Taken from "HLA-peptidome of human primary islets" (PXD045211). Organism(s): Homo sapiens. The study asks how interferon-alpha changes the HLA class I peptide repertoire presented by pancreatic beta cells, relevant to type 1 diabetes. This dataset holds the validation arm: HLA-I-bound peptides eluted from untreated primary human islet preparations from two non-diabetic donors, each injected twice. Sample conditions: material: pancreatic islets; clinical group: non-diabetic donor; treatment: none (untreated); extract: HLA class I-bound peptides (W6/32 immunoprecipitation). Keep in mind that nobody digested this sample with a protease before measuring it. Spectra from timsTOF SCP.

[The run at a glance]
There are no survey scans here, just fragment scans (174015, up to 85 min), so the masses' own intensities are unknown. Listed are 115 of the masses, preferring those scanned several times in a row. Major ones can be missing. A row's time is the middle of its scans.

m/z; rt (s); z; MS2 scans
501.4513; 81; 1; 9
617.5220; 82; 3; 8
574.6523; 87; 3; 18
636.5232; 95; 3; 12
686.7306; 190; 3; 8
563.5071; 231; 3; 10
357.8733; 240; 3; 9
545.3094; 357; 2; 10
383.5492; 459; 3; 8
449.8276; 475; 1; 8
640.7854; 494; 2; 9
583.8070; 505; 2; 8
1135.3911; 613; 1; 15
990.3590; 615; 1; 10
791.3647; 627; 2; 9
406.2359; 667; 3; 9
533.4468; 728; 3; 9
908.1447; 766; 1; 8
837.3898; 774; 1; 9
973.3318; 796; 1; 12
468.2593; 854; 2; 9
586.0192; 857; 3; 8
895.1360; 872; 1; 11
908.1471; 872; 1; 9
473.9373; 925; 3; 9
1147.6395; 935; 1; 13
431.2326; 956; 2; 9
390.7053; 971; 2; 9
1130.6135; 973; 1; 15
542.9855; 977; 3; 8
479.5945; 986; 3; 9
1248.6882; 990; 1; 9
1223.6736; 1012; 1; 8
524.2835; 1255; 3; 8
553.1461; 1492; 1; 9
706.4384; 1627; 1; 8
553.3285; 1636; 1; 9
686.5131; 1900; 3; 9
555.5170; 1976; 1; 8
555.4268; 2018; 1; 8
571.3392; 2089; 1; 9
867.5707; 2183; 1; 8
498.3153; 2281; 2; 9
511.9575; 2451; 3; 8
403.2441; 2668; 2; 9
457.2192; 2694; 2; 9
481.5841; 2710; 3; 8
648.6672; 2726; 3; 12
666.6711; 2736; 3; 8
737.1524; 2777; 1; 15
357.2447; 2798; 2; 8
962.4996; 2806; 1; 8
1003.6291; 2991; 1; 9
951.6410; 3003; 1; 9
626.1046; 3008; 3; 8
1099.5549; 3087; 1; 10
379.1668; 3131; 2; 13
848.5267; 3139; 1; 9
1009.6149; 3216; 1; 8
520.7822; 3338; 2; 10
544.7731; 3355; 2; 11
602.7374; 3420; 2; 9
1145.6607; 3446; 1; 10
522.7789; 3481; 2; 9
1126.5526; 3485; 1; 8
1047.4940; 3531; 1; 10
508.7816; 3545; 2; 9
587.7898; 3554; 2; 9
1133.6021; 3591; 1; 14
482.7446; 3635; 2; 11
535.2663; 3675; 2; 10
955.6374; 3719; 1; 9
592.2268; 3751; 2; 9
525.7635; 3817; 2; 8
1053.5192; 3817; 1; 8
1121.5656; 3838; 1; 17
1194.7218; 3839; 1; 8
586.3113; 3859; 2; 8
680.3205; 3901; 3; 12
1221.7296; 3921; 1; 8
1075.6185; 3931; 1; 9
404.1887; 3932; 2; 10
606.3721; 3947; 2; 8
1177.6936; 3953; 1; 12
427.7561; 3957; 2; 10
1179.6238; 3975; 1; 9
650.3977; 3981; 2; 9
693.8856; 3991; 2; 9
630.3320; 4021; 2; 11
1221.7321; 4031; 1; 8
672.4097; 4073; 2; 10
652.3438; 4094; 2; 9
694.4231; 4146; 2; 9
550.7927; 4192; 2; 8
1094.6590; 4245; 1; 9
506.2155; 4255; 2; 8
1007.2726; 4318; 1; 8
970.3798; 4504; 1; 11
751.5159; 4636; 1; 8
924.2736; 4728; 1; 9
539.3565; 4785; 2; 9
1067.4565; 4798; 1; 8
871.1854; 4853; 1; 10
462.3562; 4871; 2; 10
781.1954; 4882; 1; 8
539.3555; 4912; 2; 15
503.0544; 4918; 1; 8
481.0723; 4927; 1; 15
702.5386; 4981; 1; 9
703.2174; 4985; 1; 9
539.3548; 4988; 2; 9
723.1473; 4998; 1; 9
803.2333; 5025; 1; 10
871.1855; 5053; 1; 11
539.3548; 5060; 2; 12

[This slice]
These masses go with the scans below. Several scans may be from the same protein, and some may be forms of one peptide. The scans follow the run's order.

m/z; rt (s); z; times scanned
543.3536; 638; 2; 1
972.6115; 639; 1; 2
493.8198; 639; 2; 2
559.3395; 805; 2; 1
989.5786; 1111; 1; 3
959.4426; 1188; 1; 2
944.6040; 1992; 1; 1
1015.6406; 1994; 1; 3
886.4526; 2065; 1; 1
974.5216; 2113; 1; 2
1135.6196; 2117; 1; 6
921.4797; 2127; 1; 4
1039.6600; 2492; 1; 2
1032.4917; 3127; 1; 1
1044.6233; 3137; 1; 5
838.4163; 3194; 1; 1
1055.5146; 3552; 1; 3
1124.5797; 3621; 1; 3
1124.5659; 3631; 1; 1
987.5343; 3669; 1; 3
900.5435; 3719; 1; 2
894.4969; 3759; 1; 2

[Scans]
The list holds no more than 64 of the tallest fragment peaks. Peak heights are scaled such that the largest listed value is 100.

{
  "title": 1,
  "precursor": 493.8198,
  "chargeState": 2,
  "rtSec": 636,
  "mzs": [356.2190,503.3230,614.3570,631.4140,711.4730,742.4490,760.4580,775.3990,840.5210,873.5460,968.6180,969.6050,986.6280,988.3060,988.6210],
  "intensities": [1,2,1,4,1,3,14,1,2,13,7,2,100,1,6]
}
Top candidate: ILEKKVEK
Confidence: confident
From: Heat shock protein HSP 90-alpha (HSP90AA1, P07900)
Interpreted peaks: y4 503.3230, y5 631.4140, y6 760.4580, y7 873.5460, b3 356.2190, b6 711.4730, b7 840.5210, y6-H2O 742.4490, prec 986.6280

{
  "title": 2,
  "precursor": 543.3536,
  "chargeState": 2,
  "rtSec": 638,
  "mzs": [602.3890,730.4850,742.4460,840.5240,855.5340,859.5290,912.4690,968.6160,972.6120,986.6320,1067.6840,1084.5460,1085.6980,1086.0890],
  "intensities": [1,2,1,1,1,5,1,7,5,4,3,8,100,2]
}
Relative to scan 1, this peptide measures about 99.07 Da heavier. Recurring here: scan 1's b7. Shifted by that mass: that scan's y4 to 602.3890 (y5 here), y5 to 730.4850 (y6 here), y6 to 859.5290 (y7 here), y7 to 972.6120 (y8 here).
Top candidate: ILEKKVEKV
Confidence: confident
From: Heat shock protein HSP 90-alpha (HSP90AA1, P07900)
Interpreted peaks: y5 602.3890, y6 730.4850, y7 859.5290, y8 972.6120, b7 840.5240, b8 968.6160, prec 1085.6980

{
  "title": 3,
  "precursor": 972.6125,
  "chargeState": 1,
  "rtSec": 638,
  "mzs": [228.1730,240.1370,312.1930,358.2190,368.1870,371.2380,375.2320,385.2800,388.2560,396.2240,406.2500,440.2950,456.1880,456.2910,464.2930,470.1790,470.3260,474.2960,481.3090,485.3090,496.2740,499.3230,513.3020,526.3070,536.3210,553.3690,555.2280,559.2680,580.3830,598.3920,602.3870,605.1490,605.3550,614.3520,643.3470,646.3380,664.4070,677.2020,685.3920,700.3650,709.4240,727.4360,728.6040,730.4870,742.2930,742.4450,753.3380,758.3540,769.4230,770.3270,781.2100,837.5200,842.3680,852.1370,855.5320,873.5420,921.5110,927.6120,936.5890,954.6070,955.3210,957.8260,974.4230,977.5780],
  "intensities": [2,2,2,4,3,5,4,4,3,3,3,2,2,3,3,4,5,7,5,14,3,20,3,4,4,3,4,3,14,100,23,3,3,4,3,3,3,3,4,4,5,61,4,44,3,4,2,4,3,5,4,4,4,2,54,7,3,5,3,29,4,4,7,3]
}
Relative to scan 2, this peptide measures about 113.09 Da lighter. Recurring here: that scan's y5 and y6. Moved by the same mass: scan 2's b7 to 727.4360 (b6 here), b8 to 855.5320 (b7 here).
Top candidate: LEKKVEKV
Confidence: confident
From: Heat shock protein HSP 90-alpha (HSP90AA1, P07900)
Interpreted peaks: y3 375.2320, y4 474.2960, y5 602.3870, y6 730.4870, b3 371.2380, b4 499.3230, b5 598.3920, b6 727.4360, b7 855.5320, y2-H2O 228.1730, y4-H2O 456.2910, b4-H2O 481.3090, b5-H2O 580.3830, b6-H2O 709.4240, b7-H2O 837.5200, prec-H2O 954.6070, internal EKKV 485.3090

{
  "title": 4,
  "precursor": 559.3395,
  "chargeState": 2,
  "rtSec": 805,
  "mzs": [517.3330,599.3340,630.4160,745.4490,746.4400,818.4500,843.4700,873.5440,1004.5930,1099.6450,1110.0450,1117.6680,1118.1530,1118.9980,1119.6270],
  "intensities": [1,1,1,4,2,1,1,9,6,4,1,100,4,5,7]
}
Top candidate: IMKDILEKK
Confidence: confident
From: Heat shock protein HSP 90-alpha (HSP90AA1, P07900)
Interpreted peaks: y4 517.3330, y5 630.4160, y6 745.4490, y7 873.5440, y8 1004.5930, b7 843.4700, prec 1117.6680, y6 isotope 746.4400

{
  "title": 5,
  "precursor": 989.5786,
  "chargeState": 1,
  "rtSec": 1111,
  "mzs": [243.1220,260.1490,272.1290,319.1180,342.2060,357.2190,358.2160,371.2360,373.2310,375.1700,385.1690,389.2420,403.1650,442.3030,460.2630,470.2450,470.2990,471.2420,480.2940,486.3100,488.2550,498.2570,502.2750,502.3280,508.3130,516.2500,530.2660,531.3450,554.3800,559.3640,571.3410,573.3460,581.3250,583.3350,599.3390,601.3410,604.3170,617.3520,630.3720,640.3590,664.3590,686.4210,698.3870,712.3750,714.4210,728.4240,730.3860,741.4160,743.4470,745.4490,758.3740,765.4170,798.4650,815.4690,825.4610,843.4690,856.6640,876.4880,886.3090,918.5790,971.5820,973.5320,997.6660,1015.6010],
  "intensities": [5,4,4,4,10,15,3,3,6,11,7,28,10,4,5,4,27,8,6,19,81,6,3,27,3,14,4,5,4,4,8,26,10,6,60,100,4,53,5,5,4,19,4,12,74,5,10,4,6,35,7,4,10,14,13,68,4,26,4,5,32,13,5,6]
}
Compared with scan 4, the neutral mass is about 128.09 Da lighter. Recurring here: that scan's b7. Shifted by that mass: that scan's y4 to 389.2420 (y3 here), y5 to 502.3280 (y4 here), y6 to 617.3520 (y5 here), y7 to 745.4490 (y6 here), y8 to 876.4880 (y7 here).
Top candidate: IMKDILEK
Confidence: confident
From: Heat shock protein HSP 90-alpha (HSP90AA1, P07900)
Interpreted peaks: y3 389.2420, y4 502.3280, y5 617.3520, y6 745.4490, y7 876.4880, b3 373.2310, b4 488.2550, b5 601.3410, b6 714.4210, b7 843.4690, y3-H2O 371.2360, y5-H2O 599.3390, y6-NH3 728.4240, b4-H2O 470.2450, b5-H2O 583.3350, b7-H2O 825.4610, a4 460.2630, a5 573.3460, a6 686.4210, a7 815.4690, internal MK 260.1490, internal DIL 342.2060, internal KDI 357.2190, internal MKD 375.1700, internal KDIL 470.2990, internal DILE 471.2420, internal KDI isotope 358.2160

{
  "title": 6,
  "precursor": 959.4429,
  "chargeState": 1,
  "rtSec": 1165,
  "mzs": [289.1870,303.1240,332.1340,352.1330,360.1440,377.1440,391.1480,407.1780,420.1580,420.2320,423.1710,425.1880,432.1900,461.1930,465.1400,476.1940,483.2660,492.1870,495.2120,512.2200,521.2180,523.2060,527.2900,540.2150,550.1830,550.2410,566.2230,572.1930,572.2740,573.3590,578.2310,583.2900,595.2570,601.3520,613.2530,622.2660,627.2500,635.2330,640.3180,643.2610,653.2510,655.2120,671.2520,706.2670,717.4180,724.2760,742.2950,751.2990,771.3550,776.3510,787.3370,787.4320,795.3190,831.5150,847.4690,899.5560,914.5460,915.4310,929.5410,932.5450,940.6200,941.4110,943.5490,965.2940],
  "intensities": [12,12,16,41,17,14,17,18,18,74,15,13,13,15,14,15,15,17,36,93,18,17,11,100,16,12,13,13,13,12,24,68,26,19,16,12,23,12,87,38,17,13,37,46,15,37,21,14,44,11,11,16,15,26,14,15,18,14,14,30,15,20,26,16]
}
Top candidate: STMGYMAAK
Confidence: confident
From: Heat shock protein HSP 90-alpha (HSP90AA1, P07900)
Interpreted peaks: y3 289.1870, y4 420.2320, y5 583.2900, y6 640.3180, y7 771.3550, b4 377.1440, b5 540.2150, b6 671.2520, b7 742.2950, b6-H2O 653.2510, b7-H2O 724.2760, b8-H2O 795.3190, a5 512.2200, a6 643.2610, prec-H2O 941.4110, internal MGY 352.1330, internal GYMA 423.1710

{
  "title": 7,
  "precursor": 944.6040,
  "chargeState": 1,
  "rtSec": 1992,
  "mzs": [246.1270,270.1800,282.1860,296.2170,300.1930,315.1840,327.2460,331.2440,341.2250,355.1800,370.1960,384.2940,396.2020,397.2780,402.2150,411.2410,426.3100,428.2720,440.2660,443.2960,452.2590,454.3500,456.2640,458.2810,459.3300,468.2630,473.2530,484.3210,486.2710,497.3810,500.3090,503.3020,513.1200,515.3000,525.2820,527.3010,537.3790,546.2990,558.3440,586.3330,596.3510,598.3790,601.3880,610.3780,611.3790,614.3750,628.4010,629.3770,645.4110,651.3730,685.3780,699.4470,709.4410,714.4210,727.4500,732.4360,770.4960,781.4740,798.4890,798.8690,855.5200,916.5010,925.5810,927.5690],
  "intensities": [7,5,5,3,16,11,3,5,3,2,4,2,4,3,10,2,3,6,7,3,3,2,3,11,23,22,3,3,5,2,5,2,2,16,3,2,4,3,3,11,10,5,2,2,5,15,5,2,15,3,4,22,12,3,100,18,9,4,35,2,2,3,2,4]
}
Top candidate: VLSWKLAK
Confidence: confident
From: Small integral membrane protein 15 (SMIM15, Q7Z3B0)
Interpreted peaks: y4 459.3300, y5 645.4110, y6 732.4360, b3 300.1930, b4 486.2710, b5 614.3750, b6 727.4500, b7 798.4890, y6-H2O 714.4210, b4-H2O 468.2630, b5-H2O 596.3510, b6-H2O 709.4410, b7-NH3 781.4740, a4 458.2810, a6 699.4470, a7 770.4960, prec-NH3 927.5690, internal WK 315.1840, internal SWK 402.2150, internal WKL 428.2720, internal LSWK 515.3000

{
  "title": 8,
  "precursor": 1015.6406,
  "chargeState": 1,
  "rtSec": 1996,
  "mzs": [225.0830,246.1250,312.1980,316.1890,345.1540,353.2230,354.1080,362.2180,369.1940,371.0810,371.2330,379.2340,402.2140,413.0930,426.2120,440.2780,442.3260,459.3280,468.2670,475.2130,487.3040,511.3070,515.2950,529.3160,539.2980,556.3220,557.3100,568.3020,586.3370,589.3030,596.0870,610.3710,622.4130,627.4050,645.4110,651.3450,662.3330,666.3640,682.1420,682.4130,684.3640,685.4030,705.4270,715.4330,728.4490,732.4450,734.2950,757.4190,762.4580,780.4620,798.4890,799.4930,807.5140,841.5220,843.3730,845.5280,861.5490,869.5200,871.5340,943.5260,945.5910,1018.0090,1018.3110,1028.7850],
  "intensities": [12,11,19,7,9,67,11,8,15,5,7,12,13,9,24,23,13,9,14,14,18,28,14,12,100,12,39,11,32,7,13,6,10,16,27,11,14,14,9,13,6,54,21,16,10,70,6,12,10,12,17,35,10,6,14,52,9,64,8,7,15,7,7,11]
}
Relative to scan 7, the neutral mass is about 71.04 Da heavier. Recurring here: that scan's y4, y5 and y6. Shifted by that mass: that scan's b3 to 371.2330 (b4 here), b4 to 557.3100 (b5 here), b5 to 685.4030 (b6 here), b6 to 798.4890 (b7 here), b7 to 869.5200 (b8 here).
Top candidate: AVLSWKLAK
Confidence: confident
From: Small integral membrane protein 15 (SMIM15, Q7Z3B0)
Interpreted peaks: y4 459.3280, y5 645.4110, y6 732.4450, y7 845.5280, b4 371.2330, b5 557.3100, b6 685.4030, b7 798.4890, b8 869.5200, b4-H2O 353.2230, b5-H2O 539.2980, a5 529.3160, a8 841.5220, internal SWK 402.2140, internal LSWK 515.2950

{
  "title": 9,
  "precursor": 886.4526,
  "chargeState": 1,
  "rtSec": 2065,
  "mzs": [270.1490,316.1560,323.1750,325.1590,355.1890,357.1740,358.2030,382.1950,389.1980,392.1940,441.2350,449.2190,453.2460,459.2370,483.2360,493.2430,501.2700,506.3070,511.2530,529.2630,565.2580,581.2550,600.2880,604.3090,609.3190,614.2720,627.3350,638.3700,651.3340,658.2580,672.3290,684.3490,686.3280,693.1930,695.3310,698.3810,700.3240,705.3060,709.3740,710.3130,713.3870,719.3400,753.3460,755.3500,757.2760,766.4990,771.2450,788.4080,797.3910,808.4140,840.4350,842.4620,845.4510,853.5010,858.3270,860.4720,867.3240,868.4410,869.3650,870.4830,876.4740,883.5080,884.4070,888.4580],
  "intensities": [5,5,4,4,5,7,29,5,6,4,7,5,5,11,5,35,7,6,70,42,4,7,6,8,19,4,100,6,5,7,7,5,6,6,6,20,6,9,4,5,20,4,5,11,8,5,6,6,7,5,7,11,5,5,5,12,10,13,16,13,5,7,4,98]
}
Top candidate: TSAPATPEI
Confidence: confident
From: Innate immunity activator protein (INAVA, Q3KP66)
Interpreted peaks: y3 358.2030, y4 459.2370, y6 627.3350, y7 698.3810, b4 357.1740, b6 529.2630, b8 755.3500, y4-H2O 441.2350, y6-H2O 609.3190, b6-H2O 511.2530, a6 501.2700, prec-H2O 868.4410, internal PAT 270.1490

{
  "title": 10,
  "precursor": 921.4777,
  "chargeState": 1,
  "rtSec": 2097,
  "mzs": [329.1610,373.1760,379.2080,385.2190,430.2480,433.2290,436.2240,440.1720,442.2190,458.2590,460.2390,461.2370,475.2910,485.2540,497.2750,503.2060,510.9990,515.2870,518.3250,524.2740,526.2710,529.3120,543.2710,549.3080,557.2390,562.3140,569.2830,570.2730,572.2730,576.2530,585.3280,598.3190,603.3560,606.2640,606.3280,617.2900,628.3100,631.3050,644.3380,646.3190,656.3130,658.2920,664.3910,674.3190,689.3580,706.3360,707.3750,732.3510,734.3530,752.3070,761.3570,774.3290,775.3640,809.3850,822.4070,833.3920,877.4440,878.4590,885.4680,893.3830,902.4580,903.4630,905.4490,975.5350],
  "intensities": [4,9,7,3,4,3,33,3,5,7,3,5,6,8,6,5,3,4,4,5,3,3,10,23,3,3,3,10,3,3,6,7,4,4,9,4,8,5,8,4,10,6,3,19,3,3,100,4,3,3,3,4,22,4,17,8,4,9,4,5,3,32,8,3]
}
Top candidate: VDTGIGMTK
Confidence: confident
From: Heat shock protein HSP 90-alpha (HSP90AA1, P07900) (or a close relative)
Interpreted peaks: y3 379.2080, y4 436.2240, y5 549.3080, y6 606.3280, y7 707.3750, y8 822.4070, b4 373.1760, b6 543.2710, b7 674.3190, b8 775.3640, y7-H2O 689.3580, b7-H2O 656.3130, a6 515.2870, a7 646.3190, prec-H2O 903.4630

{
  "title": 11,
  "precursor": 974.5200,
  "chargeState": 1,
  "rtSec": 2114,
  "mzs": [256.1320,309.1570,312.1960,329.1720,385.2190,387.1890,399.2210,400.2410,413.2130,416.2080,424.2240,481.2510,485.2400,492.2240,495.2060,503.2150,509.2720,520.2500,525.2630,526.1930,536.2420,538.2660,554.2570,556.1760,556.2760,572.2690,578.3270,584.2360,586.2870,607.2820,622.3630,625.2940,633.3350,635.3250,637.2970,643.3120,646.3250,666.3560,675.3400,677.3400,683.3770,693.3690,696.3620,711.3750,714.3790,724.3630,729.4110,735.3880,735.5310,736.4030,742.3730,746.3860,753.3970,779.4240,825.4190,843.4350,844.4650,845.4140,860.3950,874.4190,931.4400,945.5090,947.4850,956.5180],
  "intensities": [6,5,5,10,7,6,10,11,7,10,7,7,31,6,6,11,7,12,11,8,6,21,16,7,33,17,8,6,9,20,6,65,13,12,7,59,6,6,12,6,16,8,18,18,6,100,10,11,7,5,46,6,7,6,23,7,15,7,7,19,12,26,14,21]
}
Top candidate: APASASASVTL
Confidence: confident
From: Peroxisomal biogenesis factor 39 (PEX39, Q5I0X4)
Interpreted peaks: y8 735.3880, b6 485.2400, b7 556.2760, b8 643.3120, b9 742.3730, b10 843.4350, b7-H2O 538.2660, b8-H2O 625.2940, b9-H2O 724.3630, b10-H2O 825.4190, a9 714.3790, prec-H2O 956.5180, internal PAS 256.1320, y8 isotope 736.4030

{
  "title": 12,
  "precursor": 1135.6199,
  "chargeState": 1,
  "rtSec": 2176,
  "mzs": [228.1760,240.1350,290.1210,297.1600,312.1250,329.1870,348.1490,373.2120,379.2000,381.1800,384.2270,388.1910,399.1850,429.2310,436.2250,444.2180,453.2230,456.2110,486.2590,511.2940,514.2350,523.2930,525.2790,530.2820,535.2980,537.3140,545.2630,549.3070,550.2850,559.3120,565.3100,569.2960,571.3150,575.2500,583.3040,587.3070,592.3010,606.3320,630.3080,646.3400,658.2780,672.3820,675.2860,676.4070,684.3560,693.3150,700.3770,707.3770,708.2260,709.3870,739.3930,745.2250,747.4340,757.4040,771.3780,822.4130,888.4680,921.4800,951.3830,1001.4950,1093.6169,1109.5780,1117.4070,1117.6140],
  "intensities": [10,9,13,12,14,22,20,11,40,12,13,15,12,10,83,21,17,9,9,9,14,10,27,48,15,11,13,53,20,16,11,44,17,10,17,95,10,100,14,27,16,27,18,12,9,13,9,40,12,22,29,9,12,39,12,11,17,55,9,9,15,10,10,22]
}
Top candidate: TIVDTGIGMTK
Confidence: possible
Next best: TLVDTGIGMTK [possible]
From: Heat shock protein HSP 90-alpha (HSP90AA1, P07900) (or a close relative)
Interpreted peaks, assuming the first: y3 379.2000, y4 436.2250, y5 549.3070, y6 606.3320, y7 707.3770, y8 822.4130, y9 921.4800, b4 429.2310, b5 530.2820, b6 587.3070, b7 700.3770, b8 757.4040, b9 888.4680, b6-H2O 569.2960, b8-H2O 739.3930, a6 559.3120, prec-H2O 1117.6140, internal GMT 290.1210, internal TGIG 329.1870

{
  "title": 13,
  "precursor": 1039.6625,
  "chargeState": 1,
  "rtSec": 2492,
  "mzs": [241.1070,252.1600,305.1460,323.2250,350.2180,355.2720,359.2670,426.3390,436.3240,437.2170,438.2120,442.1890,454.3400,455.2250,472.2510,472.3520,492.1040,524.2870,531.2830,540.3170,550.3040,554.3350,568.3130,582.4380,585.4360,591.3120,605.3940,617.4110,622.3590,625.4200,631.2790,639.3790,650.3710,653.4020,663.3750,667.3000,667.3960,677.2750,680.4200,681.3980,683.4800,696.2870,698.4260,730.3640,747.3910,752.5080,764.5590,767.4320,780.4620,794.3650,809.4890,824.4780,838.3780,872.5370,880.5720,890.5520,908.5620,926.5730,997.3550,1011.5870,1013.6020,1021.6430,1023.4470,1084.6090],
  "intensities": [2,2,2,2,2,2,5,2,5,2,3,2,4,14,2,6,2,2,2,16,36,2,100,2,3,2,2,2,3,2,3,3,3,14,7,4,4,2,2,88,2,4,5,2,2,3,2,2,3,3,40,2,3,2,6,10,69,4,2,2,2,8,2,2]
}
Top candidate: [-17.0265]-QQSKILKVI
Confidence: confident
From: Heat shock protein HSP 90-alpha (HSP90AA1, P07900) (or a close relative)
Interpreted peaks: y3 359.2670, y4 472.3520, y5 585.4360, b4 455.2250, b5 568.3130, b6 681.3980, b7 809.4890, b8 908.5620, y4-H2O 454.3400, b4-H2O 437.2170, b5-H2O 550.3040, b8-H2O 890.5520, a5 540.3170, a6 653.4020, a8 880.5720, prec-H2O 1021.6430, internal KIL 355.2720

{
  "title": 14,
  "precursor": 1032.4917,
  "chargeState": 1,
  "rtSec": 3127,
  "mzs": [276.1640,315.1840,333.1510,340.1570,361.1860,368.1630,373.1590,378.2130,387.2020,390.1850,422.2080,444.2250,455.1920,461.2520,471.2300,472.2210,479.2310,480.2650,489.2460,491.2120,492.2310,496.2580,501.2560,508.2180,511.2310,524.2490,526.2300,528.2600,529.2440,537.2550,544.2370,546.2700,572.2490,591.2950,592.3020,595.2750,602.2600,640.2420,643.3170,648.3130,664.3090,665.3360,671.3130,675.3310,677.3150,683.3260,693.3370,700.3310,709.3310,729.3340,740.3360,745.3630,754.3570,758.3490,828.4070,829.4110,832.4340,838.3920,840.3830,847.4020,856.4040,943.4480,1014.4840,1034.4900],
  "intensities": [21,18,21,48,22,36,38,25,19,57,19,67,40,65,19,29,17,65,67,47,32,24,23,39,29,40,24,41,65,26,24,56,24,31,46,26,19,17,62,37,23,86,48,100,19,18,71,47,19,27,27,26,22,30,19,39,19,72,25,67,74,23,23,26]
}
Top candidate: GQFGVGFYSA
Confidence: confident
From: Heat shock protein HSP 90-alpha (HSP90AA1, P07900) (or a close relative)
Interpreted peaks: y3 340.1570, y5 544.2370, y6 643.3170, y7 700.3310, y8 847.4020, b3 333.1510, b4 390.1850, b5 489.2460, b6 546.2700, b7 693.3370, b8 856.4040, b9 943.4480, y5-H2O 526.2300, y8-H2O 829.4110, b5-H2O 471.2300, b5-NH3 472.2210, b6-H2O 528.2600, b6-NH3 529.2440, b7-H2O 675.3310, b8-H2O 838.3920, a5 461.2520, a7 665.3360, a8 828.4070, prec-H2O 1014.4840, internal FGVG 361.1860, internal GFY 368.1630, internal GFYS 455.1920

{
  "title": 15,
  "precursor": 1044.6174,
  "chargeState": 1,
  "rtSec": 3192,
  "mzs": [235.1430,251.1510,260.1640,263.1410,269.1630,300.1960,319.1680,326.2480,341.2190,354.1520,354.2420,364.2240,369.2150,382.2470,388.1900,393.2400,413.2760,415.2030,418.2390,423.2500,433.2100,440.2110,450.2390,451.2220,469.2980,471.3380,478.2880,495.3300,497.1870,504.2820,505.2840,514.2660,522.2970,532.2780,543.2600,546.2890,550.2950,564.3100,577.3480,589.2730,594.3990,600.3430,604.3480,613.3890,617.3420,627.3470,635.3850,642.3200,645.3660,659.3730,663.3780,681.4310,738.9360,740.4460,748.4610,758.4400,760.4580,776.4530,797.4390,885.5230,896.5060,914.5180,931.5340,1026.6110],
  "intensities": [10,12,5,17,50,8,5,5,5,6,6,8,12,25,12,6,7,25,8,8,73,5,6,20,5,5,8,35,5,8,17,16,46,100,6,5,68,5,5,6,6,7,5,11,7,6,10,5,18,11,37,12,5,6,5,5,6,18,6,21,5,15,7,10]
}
Top candidate: YVTSVILHI
Confidence: confident
From: Vacuolar protein sorting-associated protein 53 homolog (VPS53, Q5VIR6)
Interpreted peaks: y2 269.1630, y3 382.2470, y4 495.3300, y5 594.3990, y6 681.4310, b2 263.1410, b4 451.2220, b5 550.2950, b6 663.3780, b7 776.4530, y2-H2O 251.1510, b4-H2O 433.2100, b5-H2O 532.2780, b6-H2O 645.3660, b7-H2O 758.4400, a2 235.1430, a5 522.2970, a6 635.3850, a7 748.4610, prec-H2O 1026.6110, internal SVI 300.1960, internal VIL 326.2480, internal SVIL 413.2760

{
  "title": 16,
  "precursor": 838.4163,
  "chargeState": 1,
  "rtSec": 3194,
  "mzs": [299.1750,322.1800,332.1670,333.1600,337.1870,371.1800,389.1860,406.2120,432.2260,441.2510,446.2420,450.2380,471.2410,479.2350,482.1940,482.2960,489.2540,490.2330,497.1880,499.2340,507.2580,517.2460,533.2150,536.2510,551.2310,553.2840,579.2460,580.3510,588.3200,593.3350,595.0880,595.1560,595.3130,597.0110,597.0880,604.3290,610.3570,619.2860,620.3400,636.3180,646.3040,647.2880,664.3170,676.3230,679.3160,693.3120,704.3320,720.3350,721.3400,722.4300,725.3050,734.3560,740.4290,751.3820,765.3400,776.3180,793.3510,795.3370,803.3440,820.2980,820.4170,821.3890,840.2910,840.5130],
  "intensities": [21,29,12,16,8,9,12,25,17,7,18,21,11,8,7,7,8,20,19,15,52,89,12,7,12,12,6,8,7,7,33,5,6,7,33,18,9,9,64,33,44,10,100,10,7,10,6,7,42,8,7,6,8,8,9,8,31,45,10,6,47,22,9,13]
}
Top candidate: SMIGQFGV
Confidence: confident
From: Heat shock protein HSP 90-alpha (HSP90AA1, P07900) (or a close relative)
Interpreted peaks: y3 322.1800, y4 450.2380, y5 507.2580, y6 620.3400, y7 751.3820, b3 332.1670, b4 389.1860, b5 517.2460, b6 664.3170, b7 721.3400, y4-H2O 432.2260, y5-NH3 490.2330, y7-NH3 734.3560, b4-H2O 371.1800, b5-H2O 499.2340, b6-H2O 646.3040, b6-NH3 647.2880, a5 489.2540, a6 636.3180, prec-H2O 820.4170, prec-NH3 821.3890, internal IGQ 299.1750, internal GQF 333.1600, internal IGQF 446.2420

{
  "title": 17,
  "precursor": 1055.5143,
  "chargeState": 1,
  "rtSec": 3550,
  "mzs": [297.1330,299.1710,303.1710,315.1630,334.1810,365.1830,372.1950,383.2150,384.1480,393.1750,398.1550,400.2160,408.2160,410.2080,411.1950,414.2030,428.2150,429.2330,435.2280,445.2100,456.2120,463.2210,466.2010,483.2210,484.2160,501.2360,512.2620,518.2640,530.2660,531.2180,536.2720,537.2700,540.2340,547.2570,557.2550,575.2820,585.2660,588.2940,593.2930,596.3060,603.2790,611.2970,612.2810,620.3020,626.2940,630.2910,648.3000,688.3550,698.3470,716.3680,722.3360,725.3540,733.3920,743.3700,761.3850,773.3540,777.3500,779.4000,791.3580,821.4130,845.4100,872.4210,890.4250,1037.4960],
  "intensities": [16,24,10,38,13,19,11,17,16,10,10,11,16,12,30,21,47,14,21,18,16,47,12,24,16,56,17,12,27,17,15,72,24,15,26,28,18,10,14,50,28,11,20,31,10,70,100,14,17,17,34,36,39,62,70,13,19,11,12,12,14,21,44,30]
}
Top candidate: FSVEGQLEF
Confidence: confident
From: Heat shock protein HSP 90-alpha (HSP90AA1, P07900) (or a close relative)
Interpreted peaks: y3 408.2160, y4 536.2720, y5 593.2930, y6 722.3360, y7 821.4130, b3 334.1810, b4 463.2210, b6 648.3000, b7 761.3850, b8 890.4250, y4-H2O 518.2640, y5-H2O 575.2820, b4-H2O 445.2100, b6-H2O 630.2910, b7-H2O 743.3700, b8-H2O 872.4210, a4 435.2280, a6 620.3020, a7 733.3920, prec-H2O 1037.4960, internal GQL 299.1710, internal VEGQ 414.2030, internal EGQL 428.2150

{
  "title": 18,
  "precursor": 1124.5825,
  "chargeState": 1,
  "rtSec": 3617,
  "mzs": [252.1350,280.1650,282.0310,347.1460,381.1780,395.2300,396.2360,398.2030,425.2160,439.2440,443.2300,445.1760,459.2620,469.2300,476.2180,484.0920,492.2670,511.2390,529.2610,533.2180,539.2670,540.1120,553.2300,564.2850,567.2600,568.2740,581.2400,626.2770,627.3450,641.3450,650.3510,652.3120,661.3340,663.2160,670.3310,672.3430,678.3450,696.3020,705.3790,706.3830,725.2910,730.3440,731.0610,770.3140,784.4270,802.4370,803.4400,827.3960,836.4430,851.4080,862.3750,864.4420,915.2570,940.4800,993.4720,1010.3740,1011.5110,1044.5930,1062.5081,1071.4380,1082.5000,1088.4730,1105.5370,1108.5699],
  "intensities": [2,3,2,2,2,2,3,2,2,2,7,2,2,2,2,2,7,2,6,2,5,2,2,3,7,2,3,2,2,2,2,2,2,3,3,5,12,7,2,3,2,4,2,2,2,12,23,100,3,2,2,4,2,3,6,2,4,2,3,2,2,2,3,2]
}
Top candidate: SPLPPGEWEL
Confidence: confident
From: Innate immunity activator protein (INAVA, Q3KP66)
Interpreted peaks: y6 730.3440, y7 827.3960, y8 940.4800, b4 395.2300, b7 678.3450, b9 993.4720, a7 650.3510, internal PPG 252.1350, internal PPGE 381.1780, internal EWE 445.1760, internal PPGEW 567.2600, internal PPGEWE 696.3020

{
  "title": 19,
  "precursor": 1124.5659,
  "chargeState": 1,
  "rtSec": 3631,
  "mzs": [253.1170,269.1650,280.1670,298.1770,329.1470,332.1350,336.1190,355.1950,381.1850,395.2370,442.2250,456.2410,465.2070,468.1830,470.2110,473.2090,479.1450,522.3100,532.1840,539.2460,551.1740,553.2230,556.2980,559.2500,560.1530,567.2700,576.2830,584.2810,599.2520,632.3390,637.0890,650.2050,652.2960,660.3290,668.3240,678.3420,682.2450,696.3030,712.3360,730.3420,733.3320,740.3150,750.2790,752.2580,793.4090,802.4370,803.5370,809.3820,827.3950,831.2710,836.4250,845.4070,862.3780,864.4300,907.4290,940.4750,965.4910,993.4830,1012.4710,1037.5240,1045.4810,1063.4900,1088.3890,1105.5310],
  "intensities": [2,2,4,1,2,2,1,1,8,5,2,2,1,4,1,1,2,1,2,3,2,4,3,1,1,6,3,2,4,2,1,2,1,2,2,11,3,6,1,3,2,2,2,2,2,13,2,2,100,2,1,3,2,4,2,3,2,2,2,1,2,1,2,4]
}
Same precursor as scan 18 and at about the same time. Shared peaks include that scan's b4, b7, b9, y6, y7 and y8.
Top candidate: SPLPPGEWEL
Confidence: confident
From: Innate immunity activator protein (INAVA, Q3KP66)
Interpreted peaks: y4 576.2830, y6 730.3420, y7 827.3950, y8 940.4750, y9 1037.5240, b3 298.1770, b4 395.2370, b7 678.3420, b8 864.4300, b9 993.4830, y6-H2O 712.3360, y7-H2O 809.3820, b7-H2O 660.3290, a8 836.4250, internal PGEW 470.2110, internal PGEWE 599.2520, internal PPGEWE 696.3030

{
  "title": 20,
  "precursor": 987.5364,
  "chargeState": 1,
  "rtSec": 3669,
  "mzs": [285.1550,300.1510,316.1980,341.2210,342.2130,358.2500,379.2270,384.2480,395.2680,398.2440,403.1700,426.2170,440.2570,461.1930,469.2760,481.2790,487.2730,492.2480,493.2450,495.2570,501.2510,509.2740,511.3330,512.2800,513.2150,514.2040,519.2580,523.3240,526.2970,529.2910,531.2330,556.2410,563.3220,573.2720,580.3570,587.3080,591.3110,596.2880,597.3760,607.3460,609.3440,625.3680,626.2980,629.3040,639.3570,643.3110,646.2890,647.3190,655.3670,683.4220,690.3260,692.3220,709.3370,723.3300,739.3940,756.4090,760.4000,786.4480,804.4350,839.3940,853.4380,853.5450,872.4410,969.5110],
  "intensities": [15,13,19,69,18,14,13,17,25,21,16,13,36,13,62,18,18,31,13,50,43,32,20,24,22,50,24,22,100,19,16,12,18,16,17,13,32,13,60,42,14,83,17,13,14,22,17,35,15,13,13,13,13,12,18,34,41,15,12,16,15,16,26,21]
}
Top candidate: NLLQGVMNV
Confidence: confident
From: Vacuolar protein sorting-associated protein 53 homolog (VPS53, Q5VIR6)
Interpreted peaks: y5 519.2580, y6 647.3190, y7 760.4000, b3 341.2210, b4 469.2760, b5 526.2970, b6 625.3680, b7 756.4090, b5-NH3 509.2740, b6-H2O 607.3460, a6 597.3760, prec-H2O 969.5110, internal QGV 285.1550, internal LQGV 398.2440

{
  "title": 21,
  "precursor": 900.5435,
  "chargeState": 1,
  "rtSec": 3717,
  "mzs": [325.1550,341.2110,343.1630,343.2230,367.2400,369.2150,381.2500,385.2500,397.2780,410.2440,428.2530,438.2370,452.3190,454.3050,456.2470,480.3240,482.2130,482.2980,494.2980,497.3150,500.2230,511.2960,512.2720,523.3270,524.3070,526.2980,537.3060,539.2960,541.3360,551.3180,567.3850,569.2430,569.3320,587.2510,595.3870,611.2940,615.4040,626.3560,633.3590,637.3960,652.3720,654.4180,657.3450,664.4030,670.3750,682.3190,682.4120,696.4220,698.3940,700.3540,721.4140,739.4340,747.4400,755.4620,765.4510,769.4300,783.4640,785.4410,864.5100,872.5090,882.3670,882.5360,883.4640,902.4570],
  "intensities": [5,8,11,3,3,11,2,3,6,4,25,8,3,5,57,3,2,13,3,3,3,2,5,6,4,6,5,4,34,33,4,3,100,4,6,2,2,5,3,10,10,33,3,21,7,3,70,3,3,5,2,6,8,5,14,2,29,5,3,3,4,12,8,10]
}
Top candidate: SPTGLLLTV
Confidence: confident
From: Phosphatidylethanolamine N-methyltransferase (PEMT, Q9UBM1)
Interpreted peaks: y6 615.4040, b4 343.1630, b5 456.2470, b6 569.3320, b7 682.4120, b8 783.4640, b4-H2O 325.1550, b5-H2O 438.2370, b6-H2O 551.3180, b7-H2O 664.4030, b8-H2O 765.4510, a5 428.2530, a6 541.3360, a7 654.4180, a8 755.4620, prec-H2O 882.5360, internal PTGL 369.2150, internal TGLL 385.2500, internal GLLL 397.2780, internal PTGLL 482.2980, internal PTGLLL 595.3870

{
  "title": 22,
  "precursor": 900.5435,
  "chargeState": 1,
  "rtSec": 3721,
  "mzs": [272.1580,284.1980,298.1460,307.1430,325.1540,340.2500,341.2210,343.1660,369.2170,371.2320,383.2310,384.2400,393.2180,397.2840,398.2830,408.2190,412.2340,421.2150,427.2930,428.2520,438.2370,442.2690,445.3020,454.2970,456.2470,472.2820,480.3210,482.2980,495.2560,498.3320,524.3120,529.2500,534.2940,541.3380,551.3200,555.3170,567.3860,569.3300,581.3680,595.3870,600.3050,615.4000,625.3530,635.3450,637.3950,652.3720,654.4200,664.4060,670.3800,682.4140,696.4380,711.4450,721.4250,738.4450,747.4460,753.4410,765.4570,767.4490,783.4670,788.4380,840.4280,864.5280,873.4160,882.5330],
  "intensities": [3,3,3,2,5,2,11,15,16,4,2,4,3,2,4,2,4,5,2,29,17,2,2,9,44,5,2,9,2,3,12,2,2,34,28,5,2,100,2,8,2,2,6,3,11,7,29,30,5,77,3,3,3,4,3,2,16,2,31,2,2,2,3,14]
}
The same precursor as scan 21 and at about the same time. Shared peaks include scan 21's b4, b5, b6, b7, b8 and y6.
Top candidate: SPTGLLLTV
Confidence: likely
Next best: LDNLLLTV [unlikely]
From: Phosphatidylethanolamine N-methyltransferase (PEMT, Q9UBM1), if the peptide is right
Interpreted peaks, assuming the first: y4 445.3020, y6 615.4000, b4 343.1660, b5 456.2470, b6 569.3300, b7 682.4140, b8 783.4670, y4-H2O 427.2930, b4-H2O 325.1540, b5-H2O 438.2370, b6-H2O 551.3200, b7-H2O 664.4060, b8-H2O 765.4570, a5 428.2520, a6 541.3380, a7 654.4200, prec-H2O 882.5330, internal TGL 272.1580, internal GLL 284.1980, internal PTGL 369.2170, internal GLLL 397.2840, internal PTGLL 482.2980, internal PTGLLL 595.3870

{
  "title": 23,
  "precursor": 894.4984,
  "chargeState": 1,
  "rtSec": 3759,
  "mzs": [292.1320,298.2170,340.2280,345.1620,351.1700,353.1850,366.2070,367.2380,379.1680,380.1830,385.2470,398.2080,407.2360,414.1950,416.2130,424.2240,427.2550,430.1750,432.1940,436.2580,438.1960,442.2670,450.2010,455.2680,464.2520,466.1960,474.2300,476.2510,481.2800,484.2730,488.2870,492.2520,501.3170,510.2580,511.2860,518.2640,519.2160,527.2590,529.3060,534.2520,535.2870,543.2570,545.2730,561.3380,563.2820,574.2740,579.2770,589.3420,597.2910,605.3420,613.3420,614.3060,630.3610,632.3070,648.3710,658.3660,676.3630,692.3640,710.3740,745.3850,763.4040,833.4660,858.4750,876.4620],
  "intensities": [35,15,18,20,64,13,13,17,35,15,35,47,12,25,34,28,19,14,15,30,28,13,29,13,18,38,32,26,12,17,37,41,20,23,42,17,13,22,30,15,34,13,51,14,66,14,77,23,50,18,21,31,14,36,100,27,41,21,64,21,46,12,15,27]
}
Top candidate: ALLSSGFSL
Confidence: confident
From: Heat shock protein HSP 90-alpha (HSP90AA1, P07900) (or a close relative)
Interpreted peaks: y3 366.2070, y5 510.2580, y6 597.2910, y7 710.3740, b3 298.2170, b4 385.2470, b6 529.3060, b7 676.3630, b8 763.4040, y5-H2O 492.2520, y6-H2O 579.2770, y7-H2O 692.3640, b4-H2O 367.2380, b6-H2O 511.2860, b7-H2O 658.3660, b8-H2O 745.3850, a7 648.3710, internal SGF 292.1320, internal SSGF 379.1680

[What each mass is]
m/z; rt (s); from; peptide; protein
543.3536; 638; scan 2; ILEKKVEKV; HSP90AA1
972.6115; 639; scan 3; LEKKVEKV; HSP90AA1
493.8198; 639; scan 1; ILEKKVEK; HSP90AA1
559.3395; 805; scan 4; IMKDILEKK; HSP90AA1
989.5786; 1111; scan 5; IMKDILEK; HSP90AA1
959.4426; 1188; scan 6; STMGYMAAK; HSP90AA1
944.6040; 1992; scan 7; VLSWKLAK; SMIM15
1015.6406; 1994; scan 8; AVLSWKLAK; SMIM15
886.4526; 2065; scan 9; TSAPATPEI; INAVA
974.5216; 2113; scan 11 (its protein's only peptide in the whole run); APASASASVTL; PEX39 (rests on one peptide)
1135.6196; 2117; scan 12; TIVDTGIGMTK (I or L uncertain); HSP90AA1 (or a close relative)
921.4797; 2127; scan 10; VDTGIGMTK; HSP90AA1 (or a close relative)
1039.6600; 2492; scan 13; [-17.0265]-QQSKILKVI; HSP90AA1 (or a close relative)
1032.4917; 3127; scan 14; GQFGVGFYSA; HSP90AA1 (or a close relative)
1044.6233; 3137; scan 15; YVTSVILHI; VPS53
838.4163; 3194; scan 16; SMIGQFGV; HSP90AA1 (or a close relative)
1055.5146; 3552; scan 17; FSVEGQLEF; HSP90AA1 (or a close relative)
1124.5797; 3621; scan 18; SPLPPGEWEL; INAVA
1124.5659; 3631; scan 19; SPLPPGEWEL; INAVA
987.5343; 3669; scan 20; NLLQGVMNV; VPS53
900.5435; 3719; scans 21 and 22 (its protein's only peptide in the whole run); SPTGLLLTV; PEMT (rests on one peptide)
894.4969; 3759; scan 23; ALLSSGFSL; HSP90AA1 (or a close relative)

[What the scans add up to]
- Scans 1, 2, 3, 4, 5, 6, 10, 12, 13, 14, 16, 17 and 23: 13 peptides of Heat shock protein HSP 90-alpha (HSP90AA1, P07900). These scans cover residues 90-100, 129-141, 329-337, 404-412, 574-586, 623-631 and 670-678 of its 732 residues. 7 of the peptides could also come from a close relative.
- Scans 7 and 8: 2 peptides of Small integral membrane protein 15 (SMIM15, Q7Z3B0). These scans cover residues 38-46 of its 74 residues.
- Scans 9, 18 and 19: 2 peptides of Innate immunity activator protein (INAVA, Q3KP66). These scans cover residues 386-394 and 528-537 of its 663 residues.
- Scans 15 and 20: 2 peptides of Vacuolar protein sorting-associated protein 53 homolog (VPS53, Q5VIR6). These scans cover residues 176-184 and 637-645 of its 832 residues.